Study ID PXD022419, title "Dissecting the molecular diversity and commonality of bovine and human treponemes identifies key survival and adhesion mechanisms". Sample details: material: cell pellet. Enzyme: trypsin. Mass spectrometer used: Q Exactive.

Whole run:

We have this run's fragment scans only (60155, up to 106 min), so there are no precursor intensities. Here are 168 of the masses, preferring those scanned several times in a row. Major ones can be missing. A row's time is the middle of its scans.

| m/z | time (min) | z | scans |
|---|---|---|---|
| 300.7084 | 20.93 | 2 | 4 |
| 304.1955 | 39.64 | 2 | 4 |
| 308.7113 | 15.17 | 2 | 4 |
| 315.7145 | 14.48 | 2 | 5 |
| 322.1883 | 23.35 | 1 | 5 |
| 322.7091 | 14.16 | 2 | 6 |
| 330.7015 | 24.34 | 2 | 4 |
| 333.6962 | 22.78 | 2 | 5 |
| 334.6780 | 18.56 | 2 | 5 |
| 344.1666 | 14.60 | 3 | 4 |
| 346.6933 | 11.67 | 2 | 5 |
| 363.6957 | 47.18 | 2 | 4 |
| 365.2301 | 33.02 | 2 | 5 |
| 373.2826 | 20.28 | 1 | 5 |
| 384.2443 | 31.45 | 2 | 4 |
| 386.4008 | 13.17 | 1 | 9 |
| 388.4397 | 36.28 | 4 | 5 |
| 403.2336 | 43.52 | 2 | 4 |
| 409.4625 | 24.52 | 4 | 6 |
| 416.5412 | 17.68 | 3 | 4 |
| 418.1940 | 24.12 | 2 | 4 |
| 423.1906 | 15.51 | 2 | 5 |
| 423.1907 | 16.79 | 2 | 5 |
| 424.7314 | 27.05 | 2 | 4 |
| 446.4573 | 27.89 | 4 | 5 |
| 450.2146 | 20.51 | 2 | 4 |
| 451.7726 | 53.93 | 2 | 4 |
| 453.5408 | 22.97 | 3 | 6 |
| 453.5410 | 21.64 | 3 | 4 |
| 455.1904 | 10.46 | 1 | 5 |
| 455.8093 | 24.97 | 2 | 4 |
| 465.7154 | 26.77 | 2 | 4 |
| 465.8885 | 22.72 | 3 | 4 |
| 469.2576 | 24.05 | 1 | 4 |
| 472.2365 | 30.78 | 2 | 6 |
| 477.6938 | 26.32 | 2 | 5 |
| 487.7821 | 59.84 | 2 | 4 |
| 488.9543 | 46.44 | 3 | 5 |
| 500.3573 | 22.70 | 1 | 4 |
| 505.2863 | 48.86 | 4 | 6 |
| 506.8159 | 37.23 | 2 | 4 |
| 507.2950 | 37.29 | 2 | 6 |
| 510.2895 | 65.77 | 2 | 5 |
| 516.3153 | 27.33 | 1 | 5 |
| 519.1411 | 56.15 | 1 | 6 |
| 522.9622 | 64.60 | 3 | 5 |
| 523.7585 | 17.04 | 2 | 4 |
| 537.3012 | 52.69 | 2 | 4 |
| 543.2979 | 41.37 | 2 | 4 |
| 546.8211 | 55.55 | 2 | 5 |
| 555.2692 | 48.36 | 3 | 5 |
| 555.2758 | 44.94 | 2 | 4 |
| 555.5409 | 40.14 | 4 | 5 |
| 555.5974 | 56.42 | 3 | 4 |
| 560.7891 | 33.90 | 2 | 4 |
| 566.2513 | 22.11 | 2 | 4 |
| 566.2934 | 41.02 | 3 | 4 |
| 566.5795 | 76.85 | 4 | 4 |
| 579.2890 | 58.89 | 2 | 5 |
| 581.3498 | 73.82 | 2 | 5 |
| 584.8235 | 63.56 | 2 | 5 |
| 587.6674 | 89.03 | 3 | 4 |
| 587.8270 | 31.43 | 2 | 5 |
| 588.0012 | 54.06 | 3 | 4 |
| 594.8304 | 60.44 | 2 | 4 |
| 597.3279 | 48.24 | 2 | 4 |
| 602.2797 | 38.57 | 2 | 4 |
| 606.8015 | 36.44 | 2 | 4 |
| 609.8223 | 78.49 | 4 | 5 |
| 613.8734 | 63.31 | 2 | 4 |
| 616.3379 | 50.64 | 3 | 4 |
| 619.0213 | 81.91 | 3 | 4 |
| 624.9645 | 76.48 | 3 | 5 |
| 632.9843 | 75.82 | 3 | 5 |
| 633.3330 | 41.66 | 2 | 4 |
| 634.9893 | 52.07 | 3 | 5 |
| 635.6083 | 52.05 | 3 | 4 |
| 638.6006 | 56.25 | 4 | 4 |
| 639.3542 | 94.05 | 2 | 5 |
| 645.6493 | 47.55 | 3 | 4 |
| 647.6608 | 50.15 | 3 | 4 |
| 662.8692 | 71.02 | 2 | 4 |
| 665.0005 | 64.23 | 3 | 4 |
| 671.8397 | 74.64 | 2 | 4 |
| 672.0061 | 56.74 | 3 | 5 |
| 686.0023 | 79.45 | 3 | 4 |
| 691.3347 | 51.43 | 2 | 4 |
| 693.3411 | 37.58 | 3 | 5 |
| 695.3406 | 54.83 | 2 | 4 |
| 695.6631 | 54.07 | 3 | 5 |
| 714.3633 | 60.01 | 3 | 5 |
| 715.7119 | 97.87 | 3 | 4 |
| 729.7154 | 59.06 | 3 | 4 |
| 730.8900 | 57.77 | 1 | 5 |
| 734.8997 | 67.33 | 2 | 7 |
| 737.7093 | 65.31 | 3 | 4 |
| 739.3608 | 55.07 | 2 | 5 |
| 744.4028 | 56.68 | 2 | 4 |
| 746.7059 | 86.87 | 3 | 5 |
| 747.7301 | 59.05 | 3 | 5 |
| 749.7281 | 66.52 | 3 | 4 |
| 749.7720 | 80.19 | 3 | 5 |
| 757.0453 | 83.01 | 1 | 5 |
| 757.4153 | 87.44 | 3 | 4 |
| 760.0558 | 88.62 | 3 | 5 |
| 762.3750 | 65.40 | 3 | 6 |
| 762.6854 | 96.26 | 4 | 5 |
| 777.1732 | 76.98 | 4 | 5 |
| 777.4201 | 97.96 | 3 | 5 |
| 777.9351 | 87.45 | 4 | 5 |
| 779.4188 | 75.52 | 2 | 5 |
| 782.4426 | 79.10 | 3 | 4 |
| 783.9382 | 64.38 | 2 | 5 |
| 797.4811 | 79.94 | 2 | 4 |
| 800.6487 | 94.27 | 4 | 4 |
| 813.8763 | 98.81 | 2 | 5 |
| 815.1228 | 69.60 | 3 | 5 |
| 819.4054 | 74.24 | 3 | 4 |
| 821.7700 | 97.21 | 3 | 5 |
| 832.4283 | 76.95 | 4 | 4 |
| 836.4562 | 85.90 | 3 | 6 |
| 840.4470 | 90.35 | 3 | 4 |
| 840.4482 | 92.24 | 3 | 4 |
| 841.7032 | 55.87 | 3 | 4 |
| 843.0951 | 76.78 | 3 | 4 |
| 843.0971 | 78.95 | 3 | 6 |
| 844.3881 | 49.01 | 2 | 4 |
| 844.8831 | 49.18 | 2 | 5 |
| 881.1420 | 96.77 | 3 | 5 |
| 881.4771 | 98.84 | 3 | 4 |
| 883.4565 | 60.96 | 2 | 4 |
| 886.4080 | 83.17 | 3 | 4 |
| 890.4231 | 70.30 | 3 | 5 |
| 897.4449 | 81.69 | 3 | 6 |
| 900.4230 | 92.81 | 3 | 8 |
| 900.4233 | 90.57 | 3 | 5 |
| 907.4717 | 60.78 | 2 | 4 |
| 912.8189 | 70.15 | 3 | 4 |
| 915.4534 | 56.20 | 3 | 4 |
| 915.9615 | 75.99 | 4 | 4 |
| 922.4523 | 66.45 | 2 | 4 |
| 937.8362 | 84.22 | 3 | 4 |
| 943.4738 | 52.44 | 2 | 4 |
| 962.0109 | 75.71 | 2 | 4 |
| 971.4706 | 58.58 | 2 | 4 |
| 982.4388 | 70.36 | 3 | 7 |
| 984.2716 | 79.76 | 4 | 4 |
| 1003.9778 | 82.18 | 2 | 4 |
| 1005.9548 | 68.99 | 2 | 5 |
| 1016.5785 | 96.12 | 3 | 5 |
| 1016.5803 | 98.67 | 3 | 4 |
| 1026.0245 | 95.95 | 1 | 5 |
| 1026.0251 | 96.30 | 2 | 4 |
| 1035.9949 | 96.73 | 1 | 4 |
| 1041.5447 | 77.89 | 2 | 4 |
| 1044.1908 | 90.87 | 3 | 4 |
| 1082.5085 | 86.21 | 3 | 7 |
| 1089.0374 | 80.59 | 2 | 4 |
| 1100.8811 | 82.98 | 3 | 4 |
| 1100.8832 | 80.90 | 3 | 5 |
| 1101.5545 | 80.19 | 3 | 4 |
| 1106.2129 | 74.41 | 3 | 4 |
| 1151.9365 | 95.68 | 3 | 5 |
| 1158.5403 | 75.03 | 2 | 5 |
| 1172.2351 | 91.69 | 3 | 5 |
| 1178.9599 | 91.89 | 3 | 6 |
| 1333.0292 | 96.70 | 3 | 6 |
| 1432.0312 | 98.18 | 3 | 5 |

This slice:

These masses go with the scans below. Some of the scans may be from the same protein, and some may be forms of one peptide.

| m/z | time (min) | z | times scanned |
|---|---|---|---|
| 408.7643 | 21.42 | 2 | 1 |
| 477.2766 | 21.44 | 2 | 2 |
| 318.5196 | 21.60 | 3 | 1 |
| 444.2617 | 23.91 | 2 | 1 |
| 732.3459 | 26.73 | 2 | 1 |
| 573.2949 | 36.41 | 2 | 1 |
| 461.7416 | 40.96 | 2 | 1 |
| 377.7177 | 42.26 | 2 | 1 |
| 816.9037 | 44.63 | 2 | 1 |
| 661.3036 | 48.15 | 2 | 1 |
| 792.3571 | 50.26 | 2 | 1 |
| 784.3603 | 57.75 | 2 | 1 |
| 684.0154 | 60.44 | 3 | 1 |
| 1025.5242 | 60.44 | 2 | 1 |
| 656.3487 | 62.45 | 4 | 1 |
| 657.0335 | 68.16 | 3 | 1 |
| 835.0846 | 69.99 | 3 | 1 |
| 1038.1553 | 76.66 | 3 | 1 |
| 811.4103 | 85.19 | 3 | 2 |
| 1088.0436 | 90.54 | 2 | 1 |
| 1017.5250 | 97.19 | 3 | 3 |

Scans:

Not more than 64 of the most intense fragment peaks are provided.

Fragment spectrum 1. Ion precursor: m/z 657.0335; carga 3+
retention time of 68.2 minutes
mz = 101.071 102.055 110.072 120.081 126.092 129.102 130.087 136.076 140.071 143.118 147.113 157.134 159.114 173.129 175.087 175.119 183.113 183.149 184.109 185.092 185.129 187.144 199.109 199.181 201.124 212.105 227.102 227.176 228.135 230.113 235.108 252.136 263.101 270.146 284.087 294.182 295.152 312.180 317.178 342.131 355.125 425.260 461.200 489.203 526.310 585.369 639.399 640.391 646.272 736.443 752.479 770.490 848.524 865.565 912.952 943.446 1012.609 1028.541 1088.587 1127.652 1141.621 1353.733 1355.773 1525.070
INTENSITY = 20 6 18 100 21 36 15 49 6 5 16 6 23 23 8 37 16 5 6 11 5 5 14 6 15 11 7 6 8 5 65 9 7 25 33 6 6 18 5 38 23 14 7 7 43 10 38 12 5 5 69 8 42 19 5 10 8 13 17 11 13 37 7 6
Fragment matches:
101.071,imm. Q
102.055,imm. E
110.072,imm. H
120.081,imm. F
173.129,a(2)
175.119,y(1)
183.113,b(2)-18
199.109,TP internal
199.181,IL-28 internal
201.124,b(2)
212.105,QT-18 internal
227.102,PE internal
227.176,IL internal
228.135,VQ internal
230.113,QT internal
235.108,DF-28 internal
263.101,DF internal
270.146,b(3)-18
295.152,y(2)-17
312.180,y(2)
342.131,PED internal
425.260,y(3)
526.310,y(4)
639.399,y(5)
752.479,y(6)
848.524,y(7)-17
865.565,y(7)
1127.652,y(9)
1353.733,y(11)
Putative IDs:
- LSSVQTPEDFILLTIHR, 0.99
From: UDP-N-acetylglucosamine 2-epimerase (Non-hydrolyzing) (FUT82_08550, A0A0B7GTV6, Treponema phagedenis)

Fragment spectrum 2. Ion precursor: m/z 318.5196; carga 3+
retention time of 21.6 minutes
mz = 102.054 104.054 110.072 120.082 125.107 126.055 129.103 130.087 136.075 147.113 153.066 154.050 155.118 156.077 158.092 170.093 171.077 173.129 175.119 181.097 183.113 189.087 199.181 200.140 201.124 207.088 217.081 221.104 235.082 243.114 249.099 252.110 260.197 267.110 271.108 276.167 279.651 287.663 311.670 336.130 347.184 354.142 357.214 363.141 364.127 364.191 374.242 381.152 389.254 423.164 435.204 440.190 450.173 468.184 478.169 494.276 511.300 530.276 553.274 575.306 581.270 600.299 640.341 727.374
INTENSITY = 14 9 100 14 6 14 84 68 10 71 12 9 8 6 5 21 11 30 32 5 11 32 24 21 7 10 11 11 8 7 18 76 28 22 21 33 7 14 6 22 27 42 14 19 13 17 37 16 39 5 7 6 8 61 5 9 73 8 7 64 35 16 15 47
Fragment matches:
102.054,imm. E
110.072,imm. H
129.103,y(1)-18
130.087,y(1)-17
147.113,y(1)
199.181,a(2)
260.197,y(2)
311.670,y(5)-18(2+)
336.130,SEH-18 internal
354.142,SEH internal
357.214,y(3)-17
363.141,EHN-18 internal
364.191,y(6)(2+)
374.242,y(3)
381.152,EHN internal
468.184,SEHN internal
494.276,y(4)-17
511.300,y(4)
640.341,y(5)
727.374,y(6)
Putative IDs:
- ILSEHNLK, 0.99
From: UDP-N-acetylglucosamine 2-epimerase (Non-hydrolyzing) (FUT82_08550, A0A0B7GTV6, Treponema phagedenis)

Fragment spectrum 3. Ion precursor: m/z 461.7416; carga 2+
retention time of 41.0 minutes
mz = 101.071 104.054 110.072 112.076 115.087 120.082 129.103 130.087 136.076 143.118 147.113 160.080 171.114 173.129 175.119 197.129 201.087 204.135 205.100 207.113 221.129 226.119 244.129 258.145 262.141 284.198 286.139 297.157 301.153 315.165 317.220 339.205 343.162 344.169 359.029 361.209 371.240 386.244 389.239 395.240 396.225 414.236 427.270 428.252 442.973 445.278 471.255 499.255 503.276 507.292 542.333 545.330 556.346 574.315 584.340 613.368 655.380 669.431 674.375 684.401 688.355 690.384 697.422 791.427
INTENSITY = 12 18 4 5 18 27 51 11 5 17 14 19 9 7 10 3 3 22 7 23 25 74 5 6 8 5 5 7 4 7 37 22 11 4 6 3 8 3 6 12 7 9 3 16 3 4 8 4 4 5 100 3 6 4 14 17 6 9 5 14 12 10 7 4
Fragment matches:
104.054,imm. M
129.103,y(1)-18
130.087,y(1)-17
147.113,y(1)
205.100,a(2)
258.145,y(2)-18
389.239,y(3)
396.225,y(7)(2+)
690.384,y(6)
791.427,y(7)
Putative IDs:
- MTGLMLEK, 0.90
From: UDP-N-acetylglucosamine 2-epimerase (Non-hydrolyzing) (FUT82_08550, A0A0B7GTV6, Treponema phagedenis)
Probably co-isolated: IKDGIGLAAPQIGK [z=3] - y(2) 204.135, y(3) 317.220, b(4) 414.236, y(4) 445.278, b(6) 584.340, y(6) 613.368, y(7) 684.401, b(7) 697.422

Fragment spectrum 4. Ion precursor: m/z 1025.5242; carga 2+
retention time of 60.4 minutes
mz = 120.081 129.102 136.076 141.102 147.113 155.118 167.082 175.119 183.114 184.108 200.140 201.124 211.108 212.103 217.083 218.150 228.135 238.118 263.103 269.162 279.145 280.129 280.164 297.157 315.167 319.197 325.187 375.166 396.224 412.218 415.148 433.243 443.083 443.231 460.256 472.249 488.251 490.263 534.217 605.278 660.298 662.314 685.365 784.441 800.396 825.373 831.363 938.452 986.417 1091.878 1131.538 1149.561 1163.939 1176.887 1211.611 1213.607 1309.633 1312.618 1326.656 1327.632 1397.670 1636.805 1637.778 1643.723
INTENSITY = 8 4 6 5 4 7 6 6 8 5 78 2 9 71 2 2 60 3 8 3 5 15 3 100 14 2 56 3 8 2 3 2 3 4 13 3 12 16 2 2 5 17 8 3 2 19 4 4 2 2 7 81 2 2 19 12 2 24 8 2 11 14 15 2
Fragment matches:
129.102,y(1)-18
136.076,imm. Y
147.113,y(1)
184.108,PN-28 internal
200.140,a(2)
201.124,y(2)-17
211.108,b(2)-17
212.103,PN internal
218.150,y(2)
228.135,b(2)
297.157,b(3)-18
315.167,b(3)
319.197,y(3)
325.187,PNI internal
375.166,YPN internal
396.224,b(4)-18
433.243,y(4)
472.249,y(5)-18
488.251,PNIY internal
490.263,y(5)
660.298,PNLYGD internal
662.314,y(7)
825.373,y(8)
938.452,y(9)
1131.538,y(11)-18
1149.561,y(11)
1312.618,y(12)
1636.805,y(15)
Putative IDs:
- NISVPNIYPNLYGDGNTAK, 0.99
From: UDP-N-acetylglucosamine 2-epimerase (Non-hydrolyzing) (FUT82_08550, A0A0B7GTV6, Treponema phagedenis)

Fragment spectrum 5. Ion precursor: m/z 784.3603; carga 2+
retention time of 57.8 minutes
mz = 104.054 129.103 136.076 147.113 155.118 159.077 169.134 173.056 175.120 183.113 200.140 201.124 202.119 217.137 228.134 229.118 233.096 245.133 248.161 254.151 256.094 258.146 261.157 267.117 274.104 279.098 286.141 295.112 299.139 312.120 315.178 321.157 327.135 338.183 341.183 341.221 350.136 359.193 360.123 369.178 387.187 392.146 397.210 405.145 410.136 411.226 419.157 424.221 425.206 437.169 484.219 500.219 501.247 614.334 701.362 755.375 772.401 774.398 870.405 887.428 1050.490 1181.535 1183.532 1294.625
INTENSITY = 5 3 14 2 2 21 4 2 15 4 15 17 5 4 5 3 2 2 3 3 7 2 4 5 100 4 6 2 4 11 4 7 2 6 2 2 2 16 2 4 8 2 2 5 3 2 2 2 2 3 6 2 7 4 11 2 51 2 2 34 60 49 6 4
Fragment matches:
104.054,imm. M
136.076,imm. Y
159.077,b(2)
173.056,GD internal
175.120,y(1)
183.113,SL-18 internal
201.124,SL internal
217.137,IM-28 internal
229.118,DI internal
245.133,IM internal
256.094,b(3)-18
267.117,MY-28 internal
274.104,b(3)
279.098,YD internal
286.141,GDI internal
295.112,MY internal
299.139,YY-28 internal
321.157,y(2)-17
327.135,YY internal
338.183,y(2)
350.136,YDA internal
359.193,a(4)
369.178,b(4)-18
387.187,b(4)
437.169,YDAS internal
484.219,y(3)-17
500.219,b(5)-18
501.247,y(3)
614.334,y(4)
701.362,y(5)
755.375,y(6)-17
772.401,y(6)
870.405,y(7)-17
887.428,y(7)
1050.490,y(8)
1181.535,y(9)
1294.625,y(10)
Putative IDs:
- TGDIMYDASLYYR, 0.99
From: UDP-N-acetylglucosamine 2-epimerase (Non-hydrolyzing) (FUT82_08550, A0A0B7GTV6, Treponema phagedenis)

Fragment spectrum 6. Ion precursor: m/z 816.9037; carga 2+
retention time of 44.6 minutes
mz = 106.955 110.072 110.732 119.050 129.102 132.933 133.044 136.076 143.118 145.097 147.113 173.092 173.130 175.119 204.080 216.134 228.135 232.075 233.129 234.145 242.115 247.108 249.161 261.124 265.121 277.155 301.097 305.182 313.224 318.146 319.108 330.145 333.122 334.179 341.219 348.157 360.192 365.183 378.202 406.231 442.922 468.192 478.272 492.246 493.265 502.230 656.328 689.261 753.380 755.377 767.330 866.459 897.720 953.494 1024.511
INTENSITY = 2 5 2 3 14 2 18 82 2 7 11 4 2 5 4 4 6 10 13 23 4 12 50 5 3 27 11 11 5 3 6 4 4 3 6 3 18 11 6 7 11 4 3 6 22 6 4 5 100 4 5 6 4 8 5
Fragment matches:
129.102,y(1)-18
133.044,imm. C(cam)
136.076,imm. Y
145.097,TA-28 internal
147.113,y(1)
173.092,TA internal
204.080,AC[Carbamidomethyl]-28 internal
216.134,y(2)-18
232.075,AC[Carbamidomethyl] internal
233.129,PY-28 internal
234.145,y(2)
247.108,YT-18 internal
249.161,a(2)
261.124,PY internal
265.121,YT internal
277.155,b(2)
301.097,C[Carbamidomethyl]AS-18 internal
305.182,y(3)
319.108,C[Carbamidomethyl]AS internal
330.145,PYS-18 internal
333.122,TAC[Carbamidomethyl] internal
348.157,PYS internal
360.192,b(3)-18
378.202,b(3)
406.231,y(4)
493.265,y(5)
656.328,y(6)
753.380,y(7)
767.330,b(7)
866.459,y(8)
953.494,y(9)
Putative IDs:
- LYTAC[Carbamidomethyl]ASLPYSTASK, 0.99
From: AAA-ATPase-like domain-containing protein (TPHV1_40173, A0A0B7H0A8, Treponema phagedenis)

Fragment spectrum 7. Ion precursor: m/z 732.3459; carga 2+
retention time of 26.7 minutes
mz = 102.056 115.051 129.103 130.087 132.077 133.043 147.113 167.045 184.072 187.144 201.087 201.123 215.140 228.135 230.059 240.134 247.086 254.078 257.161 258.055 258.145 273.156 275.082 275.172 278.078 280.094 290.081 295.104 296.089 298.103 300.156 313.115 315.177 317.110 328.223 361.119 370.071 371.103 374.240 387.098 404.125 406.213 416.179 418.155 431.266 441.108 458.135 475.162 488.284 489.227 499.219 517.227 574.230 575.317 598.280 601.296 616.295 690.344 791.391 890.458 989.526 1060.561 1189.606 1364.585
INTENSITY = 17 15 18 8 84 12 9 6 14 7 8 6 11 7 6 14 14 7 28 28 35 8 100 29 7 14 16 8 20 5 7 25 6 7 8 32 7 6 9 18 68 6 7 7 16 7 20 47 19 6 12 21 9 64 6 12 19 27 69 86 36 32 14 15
Fragment matches:
102.056,imm. E
115.051,GG internal
129.103,y(1)-18
130.087,y(1)-17
133.043,imm. C(cam)
147.113,y(1)
201.087,EA internal
201.123,VT internal
228.135,VQ internal
247.086,a(2)
257.161,y(2)-18
258.055,b(2)-17
258.145,y(2)-17
275.082,b(2)
275.172,y(2)
290.081,C[Carbamidomethyl]E internal
300.156,EAV internal
317.110,DSGG internal
361.119,C[Carbamidomethyl]EA internal
374.240,y(3)
387.098,b(3)-17
404.125,b(3)
431.266,y(4)
458.135,b(4)-17
475.162,b(4)
488.284,y(5)
574.230,b(5)
575.317,y(6)
690.344,y(7)
791.391,y(8)
890.458,y(9)
989.526,y(10)
1060.561,y(11)
1189.606,y(12)
Putative IDs:
- NC[Carbamidomethyl]EAVVTDSGGVQK, 0.99
From: UDP-N-acetylglucosamine 2-epimerase (Non-hydrolyzing) (FUT82_08550, A0A0B7GTV6, Treponema phagedenis)

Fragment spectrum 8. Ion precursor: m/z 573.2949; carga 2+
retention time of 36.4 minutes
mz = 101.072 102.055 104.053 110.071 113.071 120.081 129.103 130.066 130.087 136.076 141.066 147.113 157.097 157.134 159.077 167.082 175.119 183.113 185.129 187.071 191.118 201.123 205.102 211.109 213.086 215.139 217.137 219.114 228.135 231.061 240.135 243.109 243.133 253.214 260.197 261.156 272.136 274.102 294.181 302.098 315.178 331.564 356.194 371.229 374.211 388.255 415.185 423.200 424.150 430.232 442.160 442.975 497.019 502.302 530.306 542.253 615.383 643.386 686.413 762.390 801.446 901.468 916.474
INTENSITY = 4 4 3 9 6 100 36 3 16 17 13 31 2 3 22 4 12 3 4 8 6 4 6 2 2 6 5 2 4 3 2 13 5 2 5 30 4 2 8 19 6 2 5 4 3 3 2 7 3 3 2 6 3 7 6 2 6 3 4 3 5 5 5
Fragment matches:
101.072,imm. Q
129.103,y(1)-18
130.087,y(1)-17
141.066,b(2)-18
147.113,y(1)
159.077,b(2)
260.197,y(2)
274.102,SAD internal
302.098,ADD internal
356.194,LNQ internal
371.229,y(3)-17
388.255,y(3)
415.185,DDAL internal
442.160,b(5)-18
502.302,y(4)
615.383,y(5)
686.413,y(6)
801.446,y(7)
916.474,y(8)
Putative IDs:
- ASADDALNQIK, 0.99
From: AAA-ATPase-like domain-containing protein (TPHV1_40173, A0A0B7H0A8, Treponema phagedenis)

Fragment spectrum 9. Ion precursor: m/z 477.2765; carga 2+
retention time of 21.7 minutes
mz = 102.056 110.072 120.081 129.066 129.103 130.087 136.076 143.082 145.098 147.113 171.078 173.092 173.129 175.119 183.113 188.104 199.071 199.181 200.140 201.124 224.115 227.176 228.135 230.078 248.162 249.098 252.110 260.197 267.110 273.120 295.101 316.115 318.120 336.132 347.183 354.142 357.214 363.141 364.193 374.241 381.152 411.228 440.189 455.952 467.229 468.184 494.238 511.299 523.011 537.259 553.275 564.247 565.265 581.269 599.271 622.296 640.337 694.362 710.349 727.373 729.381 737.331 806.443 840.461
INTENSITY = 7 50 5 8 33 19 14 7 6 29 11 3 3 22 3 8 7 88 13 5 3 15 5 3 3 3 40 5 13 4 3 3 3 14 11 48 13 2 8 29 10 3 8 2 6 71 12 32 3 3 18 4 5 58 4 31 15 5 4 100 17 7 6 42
Same neutral mass as scan 2, in a different charge state and at about the same time. The peaks in common include that scan's y(1), y(2), y(3), y(4), y(5), y(6) and y(6)(2+).
Fragment matches:
102.056,imm. E
110.072,imm. H
129.103,y(1)-18
130.087,y(1)-17
147.113,y(1)
173.129,LS-28 internal
183.113,LS-18 internal
199.181,a(2)
200.140,NL-28 internal
201.124,LS internal
224.115,HN-28 internal
227.176,b(2)
228.135,NL internal
249.098,EH-18 internal
252.110,HN internal
260.197,y(2)
267.110,EH internal
336.132,SEH-18 internal
354.142,SEH internal
357.214,y(3)-17
363.141,EHN-18 internal
364.193,y(6)(2+)
374.241,y(3)
381.152,EHN internal
467.229,LSEH internal
468.184,SEHN internal
494.238,EHNL internal
511.299,y(4)
640.337,y(5)
694.362,b(6)
710.349,y(6)-17
727.373,y(6)
840.461,y(7)
Putative IDs:
- ILSEHNLK, 0.99
From: UDP-N-acetylglucosamine 2-epimerase (Non-hydrolyzing) (FUT82_08550, A0A0B7GTV6, Treponema phagedenis)

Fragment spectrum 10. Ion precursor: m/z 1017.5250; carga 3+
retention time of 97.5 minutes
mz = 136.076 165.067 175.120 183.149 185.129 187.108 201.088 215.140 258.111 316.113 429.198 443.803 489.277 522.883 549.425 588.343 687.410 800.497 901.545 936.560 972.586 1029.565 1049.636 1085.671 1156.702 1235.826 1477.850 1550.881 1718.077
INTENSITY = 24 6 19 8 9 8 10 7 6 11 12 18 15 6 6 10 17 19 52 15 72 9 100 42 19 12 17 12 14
Fragment matches: nothing assigned
Putative IDs: unknown
Several fragments fit a peptide of similar m/z: IAQSGRPLLIIAEDVEGEALATLVVNSLR [z=3] - y(1) 175.120, b(2) 185.129, y(4) 489.277, y(5) 588.343, y(6) 687.410, y(7) 800.497, y(8) 901.545, b(9) 936.560, y(9) 972.586, y(10) 1085.671, y(11) 1156.702

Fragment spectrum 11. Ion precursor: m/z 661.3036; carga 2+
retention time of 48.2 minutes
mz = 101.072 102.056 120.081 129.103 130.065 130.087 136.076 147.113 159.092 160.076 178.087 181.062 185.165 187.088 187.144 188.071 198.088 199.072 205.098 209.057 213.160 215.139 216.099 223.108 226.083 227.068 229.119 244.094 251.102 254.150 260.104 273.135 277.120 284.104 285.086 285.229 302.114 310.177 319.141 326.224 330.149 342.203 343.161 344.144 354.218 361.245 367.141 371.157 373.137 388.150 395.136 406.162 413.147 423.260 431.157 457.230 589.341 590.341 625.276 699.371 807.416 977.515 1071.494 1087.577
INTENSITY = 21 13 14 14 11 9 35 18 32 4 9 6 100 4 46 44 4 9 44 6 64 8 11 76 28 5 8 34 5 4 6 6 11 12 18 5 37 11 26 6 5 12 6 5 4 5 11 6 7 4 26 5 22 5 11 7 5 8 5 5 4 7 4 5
Fragment matches:
102.056,imm. E
120.081,imm. F
129.103,y(1)-18
130.087,y(1)-17
136.076,imm. Y
147.113,y(1)
223.108,a(2)
251.102,b(2)
310.177,y(2)
423.260,y(3)
699.371,y(5)
1071.494,y(8)
Putative IDs:
- SYNEEFELYK, 0.99
From: AAA-ATPase-like domain-containing protein (TPHV1_40173, A0A0B7H0A8, Treponema phagedenis)

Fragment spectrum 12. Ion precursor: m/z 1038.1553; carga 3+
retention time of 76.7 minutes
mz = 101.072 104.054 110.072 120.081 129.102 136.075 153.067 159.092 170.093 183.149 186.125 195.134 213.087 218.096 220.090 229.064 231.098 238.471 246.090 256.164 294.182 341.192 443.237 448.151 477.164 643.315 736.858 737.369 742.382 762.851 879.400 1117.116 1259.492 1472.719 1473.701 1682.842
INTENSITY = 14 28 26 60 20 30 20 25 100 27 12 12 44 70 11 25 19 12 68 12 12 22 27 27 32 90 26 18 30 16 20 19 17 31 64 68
Fragment matches:
101.072,imm. Q
104.054,imm. M
110.072,imm. H
120.081,imm. F
129.102,y(1)-18
136.075,imm. Y
186.125,y(2)-18
213.087,PD internal
218.096,a(2)
229.064,b(2)-17
231.098,TE internal
246.090,b(2)
341.192,y(3)
448.151,b(4)
477.164,TEMD internal
643.315,y(7)
736.858,y(14)(2+)
742.382,y(8)
1472.719,y(14)
1682.842,y(16)
Putative IDs:
- NMSDVFFTEMDIPLPDYNLQVGSGTHGK, 0.90
From: UDP-N-acetylglucosamine 2-epimerase (Non-hydrolyzing) (FUT82_08550, A0A0B7GTV6, Treponema phagedenis)

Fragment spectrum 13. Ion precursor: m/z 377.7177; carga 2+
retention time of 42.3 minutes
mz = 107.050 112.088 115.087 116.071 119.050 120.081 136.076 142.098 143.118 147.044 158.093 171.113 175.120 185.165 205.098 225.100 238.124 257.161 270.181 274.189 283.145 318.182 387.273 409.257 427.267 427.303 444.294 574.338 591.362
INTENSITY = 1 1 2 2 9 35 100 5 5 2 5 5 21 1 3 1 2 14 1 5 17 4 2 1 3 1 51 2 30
Fragment matches: nothing assigned
Putative IDs: none found

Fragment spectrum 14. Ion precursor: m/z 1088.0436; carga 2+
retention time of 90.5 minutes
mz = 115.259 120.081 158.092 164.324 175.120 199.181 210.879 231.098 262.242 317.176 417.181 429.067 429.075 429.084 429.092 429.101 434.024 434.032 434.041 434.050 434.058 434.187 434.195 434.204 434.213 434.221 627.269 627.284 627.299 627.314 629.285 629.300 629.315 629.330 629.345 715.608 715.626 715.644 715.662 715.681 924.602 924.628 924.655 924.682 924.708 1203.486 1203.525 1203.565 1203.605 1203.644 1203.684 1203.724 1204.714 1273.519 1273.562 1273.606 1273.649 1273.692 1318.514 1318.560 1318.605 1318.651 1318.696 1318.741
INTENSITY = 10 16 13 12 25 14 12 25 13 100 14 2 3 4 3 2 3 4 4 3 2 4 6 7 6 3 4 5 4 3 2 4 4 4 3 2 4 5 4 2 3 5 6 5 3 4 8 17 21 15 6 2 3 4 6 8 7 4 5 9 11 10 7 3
Fragment matches:
158.092,y(1)-17
175.120,y(1)
231.098,b(2)
417.181,b(3)
434.195,y(4)
627.284,b(5)-18
629.330,y(6)-17
1203.605,y(11)
1318.651,y(12)
Putative IDs:
- TEWVELVDSGWNILVGSDR, 0.90
From: UDP-N-acetylglucosamine 2-epimerase (Non-hydrolyzing) (FUT82_08550, A0A0B7GTV6, Treponema phagedenis)

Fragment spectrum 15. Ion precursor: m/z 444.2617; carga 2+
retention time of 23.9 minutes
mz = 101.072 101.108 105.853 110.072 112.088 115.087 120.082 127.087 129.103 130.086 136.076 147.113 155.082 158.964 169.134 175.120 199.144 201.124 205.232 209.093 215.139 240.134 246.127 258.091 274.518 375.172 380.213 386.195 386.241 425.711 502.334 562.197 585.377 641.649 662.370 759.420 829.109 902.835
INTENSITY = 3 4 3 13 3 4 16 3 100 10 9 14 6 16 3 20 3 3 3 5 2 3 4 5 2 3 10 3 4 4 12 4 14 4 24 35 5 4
Fragment matches:
101.108,a(1)
112.088,imm. R-17
175.120,y(1)
375.172,C[Carbamidomethyl]IT internal
380.213,y(6)(2+)
502.334,y(4)
662.370,y(5)
759.420,y(6)
Putative IDs:
- KPC[Carbamidomethyl]ITLR, 0.85
- none of these, 0.15
From: UDP-N-acetylglucosamine 2-epimerase (Non-hydrolyzing) (FUT82_08550, A0A0B7GTV6, Treponema phagedenis)

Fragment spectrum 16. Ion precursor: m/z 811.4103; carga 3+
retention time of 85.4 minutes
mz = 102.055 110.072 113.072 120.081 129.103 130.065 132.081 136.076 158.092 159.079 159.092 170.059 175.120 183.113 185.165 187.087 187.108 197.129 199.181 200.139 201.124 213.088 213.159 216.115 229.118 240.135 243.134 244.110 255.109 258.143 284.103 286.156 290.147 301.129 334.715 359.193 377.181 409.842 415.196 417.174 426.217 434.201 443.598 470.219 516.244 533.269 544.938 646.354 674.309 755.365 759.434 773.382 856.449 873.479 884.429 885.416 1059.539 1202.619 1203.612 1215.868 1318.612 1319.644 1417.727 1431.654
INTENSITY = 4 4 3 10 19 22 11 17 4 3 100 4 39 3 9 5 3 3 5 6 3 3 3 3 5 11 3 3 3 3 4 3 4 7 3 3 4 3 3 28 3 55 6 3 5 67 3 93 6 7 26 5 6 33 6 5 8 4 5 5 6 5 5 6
Against scan 14, this peptide measures about 257.14 Da heavier. The peaks in common include that scan's y(1), y(4) and y(11). Shifted by that mass: scan 14's b(3) to 674.309 (b(5) here).
Fragment matches:
102.055,a(1)
158.092,y(1)-17
159.092,imm. W
175.120,y(1)
185.165,LV-28 internal
201.124,VE-28 internal
213.159,LV internal
216.115,GW-28 internal
229.118,VE internal
240.135,b(2)-18
243.134,EL internal
244.110,GW internal
258.143,b(2)
286.156,WV internal
290.147,y(2)
301.129,WN internal
359.193,b(3)
377.181,y(3)
415.196,EWV internal
417.174,y(4)-17
434.201,y(4)
470.219,b(4)-18
516.244,y(5)-17
533.269,y(5)
646.354,y(6)
674.309,b(5)
755.365,b(6)-18
759.434,y(7)
773.382,b(6)
856.449,y(8)-17
873.479,y(8)
884.429,b(7)-18
1203.612,y(11)
1417.727,y(13)
Putative IDs:
- EKTEWVELVDSGWNILVGSDR, 0.99
From: UDP-N-acetylglucosamine 2-epimerase (Non-hydrolyzing) (FUT82_08550, A0A0B7GTV6, Treponema phagedenis)

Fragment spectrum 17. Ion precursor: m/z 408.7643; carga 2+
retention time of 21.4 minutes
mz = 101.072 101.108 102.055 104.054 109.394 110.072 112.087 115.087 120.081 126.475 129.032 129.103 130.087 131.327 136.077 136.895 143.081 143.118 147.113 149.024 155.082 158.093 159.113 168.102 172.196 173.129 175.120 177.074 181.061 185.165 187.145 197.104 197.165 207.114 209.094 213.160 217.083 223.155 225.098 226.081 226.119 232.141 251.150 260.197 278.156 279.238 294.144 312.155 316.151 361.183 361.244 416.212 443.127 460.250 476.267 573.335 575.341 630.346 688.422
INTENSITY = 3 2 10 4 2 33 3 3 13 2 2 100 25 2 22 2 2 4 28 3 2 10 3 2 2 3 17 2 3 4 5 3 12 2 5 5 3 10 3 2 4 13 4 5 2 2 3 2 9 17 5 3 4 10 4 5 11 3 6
Fragment matches:
101.108,a(1)
129.103,y(1)-18
130.087,y(1)-17
147.113,y(1)
260.197,y(2)
361.244,y(3)
476.267,y(4)
575.341,y(5)
688.422,y(6)
Putative IDs:
- KIVDTIK, 0.98
From: UDP-N-acetylglucosamine 2-epimerase (Non-hydrolyzing) (FUT82_08550, A0A0B7GTV6, Treponema phagedenis)

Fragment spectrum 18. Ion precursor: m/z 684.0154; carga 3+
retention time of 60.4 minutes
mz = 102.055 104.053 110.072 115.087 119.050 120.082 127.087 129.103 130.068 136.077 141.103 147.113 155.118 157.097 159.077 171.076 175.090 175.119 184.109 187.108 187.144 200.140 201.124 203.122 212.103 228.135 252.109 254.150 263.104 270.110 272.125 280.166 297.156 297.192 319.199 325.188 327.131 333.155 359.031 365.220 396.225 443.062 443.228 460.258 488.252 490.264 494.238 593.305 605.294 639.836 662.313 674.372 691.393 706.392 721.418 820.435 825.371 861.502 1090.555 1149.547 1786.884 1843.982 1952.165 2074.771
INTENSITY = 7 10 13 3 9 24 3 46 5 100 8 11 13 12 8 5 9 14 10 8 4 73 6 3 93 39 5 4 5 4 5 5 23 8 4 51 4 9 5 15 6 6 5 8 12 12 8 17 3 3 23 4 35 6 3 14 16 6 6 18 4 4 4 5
Same neutral mass as scan 4, in a different charge state and at about the same time. Recurring here: that scan's b(2), y(1), y(3), y(5), y(7) and y(8).
Fragment matches:
129.103,y(1)-18
136.077,imm. Y
147.113,y(1)
200.140,a(2)
201.124,y(2)-17
228.135,b(2)
297.156,b(3)-18
319.199,y(3)
325.188,PNI internal
396.225,b(4)-18
488.252,PNIY internal
490.264,y(5)
605.294,y(6)
662.313,y(7)
825.371,y(8)
Putative IDs:
- NISVPNIYPNLYGDGNTAK, 0.90
From: UDP-N-acetylglucosamine 2-epimerase (Non-hydrolyzing) (FUT82_08550, A0A0B7GTV6, Treponema phagedenis)

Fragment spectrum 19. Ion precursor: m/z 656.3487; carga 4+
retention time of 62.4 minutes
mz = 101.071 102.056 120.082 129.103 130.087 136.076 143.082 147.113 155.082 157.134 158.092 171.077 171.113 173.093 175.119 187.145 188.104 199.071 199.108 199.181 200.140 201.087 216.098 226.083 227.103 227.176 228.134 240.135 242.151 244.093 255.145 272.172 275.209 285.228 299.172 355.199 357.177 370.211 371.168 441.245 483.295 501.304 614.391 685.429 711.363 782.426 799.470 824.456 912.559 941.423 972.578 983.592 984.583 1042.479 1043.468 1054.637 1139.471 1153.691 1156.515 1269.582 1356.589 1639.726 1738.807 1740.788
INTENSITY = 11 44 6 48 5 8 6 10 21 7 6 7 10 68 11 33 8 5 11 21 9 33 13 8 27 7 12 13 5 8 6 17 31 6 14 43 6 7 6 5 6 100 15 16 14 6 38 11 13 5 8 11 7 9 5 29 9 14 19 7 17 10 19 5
Fragment matches:
102.056,imm. E
129.103,y(1)-18
130.087,y(1)-17
143.082,AA internal
147.113,y(1)
171.113,VA internal
173.093,a(2)
188.104,NT-28 internal
199.108,PE-28 internal
200.140,NI-28 internal
201.087,b(2)
216.098,NT internal
226.083,EN-18 internal
227.103,PE internal
228.134,NI internal
242.151,y(4)-18(2+)
244.093,EN internal
275.209,y(2)
299.172,AIN internal
355.199,PEK internal
357.177,LEN internal
370.211,AAIN internal
483.295,y(4)-18
501.304,y(4)
614.391,y(5)
685.429,y(6)
799.470,y(7)
912.559,y(8)
983.592,y(9)
1054.637,y(10)
1153.691,y(11)
1356.589,b(12)
Putative IDs:
- AENTDDPEKLENIVAAINALPEKK, 0.99
From: UDP-N-acetylglucosamine 2-epimerase (Non-hydrolyzing) (FUT82_08550, A0A0B7GTV6, Treponema phagedenis)

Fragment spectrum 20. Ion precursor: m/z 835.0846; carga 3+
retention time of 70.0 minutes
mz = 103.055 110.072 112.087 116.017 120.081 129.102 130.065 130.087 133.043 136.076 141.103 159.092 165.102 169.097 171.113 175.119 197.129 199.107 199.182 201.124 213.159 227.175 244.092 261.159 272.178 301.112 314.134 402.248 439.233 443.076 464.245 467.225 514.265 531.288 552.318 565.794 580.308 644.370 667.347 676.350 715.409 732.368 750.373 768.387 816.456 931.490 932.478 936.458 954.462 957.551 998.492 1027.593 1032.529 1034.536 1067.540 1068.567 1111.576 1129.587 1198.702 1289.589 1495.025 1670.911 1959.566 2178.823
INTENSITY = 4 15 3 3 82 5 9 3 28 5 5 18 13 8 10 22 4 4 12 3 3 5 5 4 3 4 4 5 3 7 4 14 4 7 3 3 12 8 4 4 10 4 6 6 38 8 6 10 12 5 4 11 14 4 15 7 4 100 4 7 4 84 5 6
Fragment matches:
110.072,imm. H
112.087,imm. R-17
120.081,imm. F
133.043,imm. C(cam)
159.092,imm. W
171.113,PT-28 internal
175.119,y(1)
197.129,b(2)-18
199.107,PT internal
201.124,LS internal
244.092,EN internal
261.159,LF internal
314.134,PTD internal
402.248,y(3)
467.225,b(4)
514.265,y(4)-17
531.288,y(4)
580.308,b(5)
644.370,y(5)
667.347,b(6)
715.409,y(6)
750.373,b(7)-18
768.387,b(7)
816.456,y(7)
931.490,y(8)
936.458,b(8)-18
954.462,b(8)
1032.529,y(9)
1067.540,b(9)
1111.576,y(10)-18
1129.587,y(10)
Putative IDs:
- LTDHLSTWLFC[Carbamidomethyl]PTDTAIENLR, 0.99
From: UDP-N-acetylglucosamine 2-epimerase (Non-hydrolyzing) (FUT82_08550, A0A0B7GTV6, Treponema phagedenis)

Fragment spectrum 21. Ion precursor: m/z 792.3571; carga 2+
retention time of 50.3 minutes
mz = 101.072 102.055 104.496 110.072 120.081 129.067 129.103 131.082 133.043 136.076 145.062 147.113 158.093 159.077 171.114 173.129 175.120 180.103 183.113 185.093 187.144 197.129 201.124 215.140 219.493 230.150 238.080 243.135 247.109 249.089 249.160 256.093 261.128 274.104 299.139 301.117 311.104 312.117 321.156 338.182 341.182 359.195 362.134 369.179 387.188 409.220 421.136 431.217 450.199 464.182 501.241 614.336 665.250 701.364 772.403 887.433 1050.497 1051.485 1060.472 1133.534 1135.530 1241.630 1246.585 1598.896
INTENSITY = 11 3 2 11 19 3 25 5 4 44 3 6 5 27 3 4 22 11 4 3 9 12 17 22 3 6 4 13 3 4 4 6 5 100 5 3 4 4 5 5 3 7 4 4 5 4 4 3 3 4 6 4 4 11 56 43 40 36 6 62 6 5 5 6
Compared with scan 5, this peptide measures about 15.99 Da heavier. Shared peaks include that scan's y(1), y(2), y(3), y(4), y(5), y(6), y(7) and y(8).
Fragment matches:
131.082,a(2)
136.076,imm. Y
158.093,y(1)-17
159.077,b(2)
173.129,SL-28 internal
175.120,y(1)
183.113,SL-18 internal
201.124,SL internal
256.093,b(3)-18
261.128,IM[Oxidation] internal
274.104,b(3)
311.104,M[Oxidation]Y internal
321.156,y(2)-17
338.182,y(2)
359.195,a(4)
369.179,b(4)-18
387.188,b(4)
501.241,y(3)
614.336,y(4)
701.364,y(5)
772.403,y(6)
887.433,y(7)
1050.497,y(8)
1133.534,y(9)-64
Putative IDs:
- TGDIM[Oxidation]YDASLYYR, 0.99
From: UDP-N-acetylglucosamine 2-epimerase (Non-hydrolyzing) (FUT82_08550, A0A0B7GTV6, Treponema phagedenis)

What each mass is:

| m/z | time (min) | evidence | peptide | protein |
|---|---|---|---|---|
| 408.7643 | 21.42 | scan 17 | KIVDTIK | UDP-N-acetylglucosamine 2-epimerase (Non-hydrolyzing) (A0A0B7GTV6) |
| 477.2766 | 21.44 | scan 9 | ILSEHNLK | UDP-N-acetylglucosamine 2-epimerase (Non-hydrolyzing) (A0A0B7GTV6) |
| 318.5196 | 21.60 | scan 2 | ILSEHNLK | UDP-N-acetylglucosamine 2-epimerase (Non-hydrolyzing) (A0A0B7GTV6) |
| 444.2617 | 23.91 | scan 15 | KPC[Carbamidomethyl]ITLR | UDP-N-acetylglucosamine 2-epimerase (Non-hydrolyzing) (A0A0B7GTV6) |
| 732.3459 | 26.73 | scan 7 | NC[Carbamidomethyl]EAVVTDSGGVQK | UDP-N-acetylglucosamine 2-epimerase (Non-hydrolyzing) (A0A0B7GTV6) |
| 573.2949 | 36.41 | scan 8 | ASADDALNQIK | AAA-ATPase-like domain-containing protein (A0A0B7H0A8) |
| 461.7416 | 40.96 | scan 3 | MTGLMLEK | UDP-N-acetylglucosamine 2-epimerase (Non-hydrolyzing) (A0A0B7GTV6) |
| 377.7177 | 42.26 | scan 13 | unknown | - |
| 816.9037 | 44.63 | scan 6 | LYTAC[Carbamidomethyl]ASLPYSTASK | AAA-ATPase-like domain-containing protein (A0A0B7H0A8) |
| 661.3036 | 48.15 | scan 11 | SYNEEFELYK | AAA-ATPase-like domain-containing protein (A0A0B7H0A8) |
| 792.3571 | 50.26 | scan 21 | TGDIM[Oxidation]YDASLYYR | UDP-N-acetylglucosamine 2-epimerase (Non-hydrolyzing) (A0A0B7GTV6) |
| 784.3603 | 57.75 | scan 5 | TGDIMYDASLYYR | UDP-N-acetylglucosamine 2-epimerase (Non-hydrolyzing) (A0A0B7GTV6) |
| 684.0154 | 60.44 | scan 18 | NISVPNIYPNLYGDGNTAK | UDP-N-acetylglucosamine 2-epimerase (Non-hydrolyzing) (A0A0B7GTV6) |
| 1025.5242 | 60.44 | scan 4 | NISVPNIYPNLYGDGNTAK | UDP-N-acetylglucosamine 2-epimerase (Non-hydrolyzing) (A0A0B7GTV6) |
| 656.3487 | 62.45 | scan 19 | AENTDDPEKLENIVAAINALPEKK | UDP-N-acetylglucosamine 2-epimerase (Non-hydrolyzing) (A0A0B7GTV6) |
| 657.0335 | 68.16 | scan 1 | LSSVQTPEDFILLTIHR | UDP-N-acetylglucosamine 2-epimerase (Non-hydrolyzing) (A0A0B7GTV6) |
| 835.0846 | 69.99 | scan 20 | LTDHLSTWLFC[Carbamidomethyl]PTDTAIENLR | UDP-N-acetylglucosamine 2-epimerase (Non-hydrolyzing) (A0A0B7GTV6) |
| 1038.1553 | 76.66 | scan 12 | NMSDVFFTEMDIPLPDYNLQVGSGTHGK | UDP-N-acetylglucosamine 2-epimerase (Non-hydrolyzing) (A0A0B7GTV6) |
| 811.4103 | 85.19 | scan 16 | EKTEWVELVDSGWNILVGSDR | UDP-N-acetylglucosamine 2-epimerase (Non-hydrolyzing) (A0A0B7GTV6) |
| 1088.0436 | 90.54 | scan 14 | TEWVELVDSGWNILVGSDR | UDP-N-acetylglucosamine 2-epimerase (Non-hydrolyzing) (A0A0B7GTV6) |
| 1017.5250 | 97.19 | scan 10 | unknown | - |

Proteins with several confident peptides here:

- Scans 1, 2, 3, 4, 5, 7, 9, 12, 14, 15, 16, 17, 18, 19, 20 and 21: 13 peptides of UDP-N-acetylglucosamine 2-epimerase (Non-hydrolyzing) (FUT82_08550, A0A0B7GTV6, Treponema phagedenis). These scans cover residues 45-80, 138-158, 179-191, 194-234, 246-253, 275-288, 295-322 and 324-349 of its 359 residues.
- Scans 6, 8 and 11: 3 peptides of AAA-ATPase-like domain-containing protein (TPHV1_40173, A0A0B7H0A8, Treponema phagedenis). These scans cover residues 383-392, 443-457 and 514-524 of its 564 residues.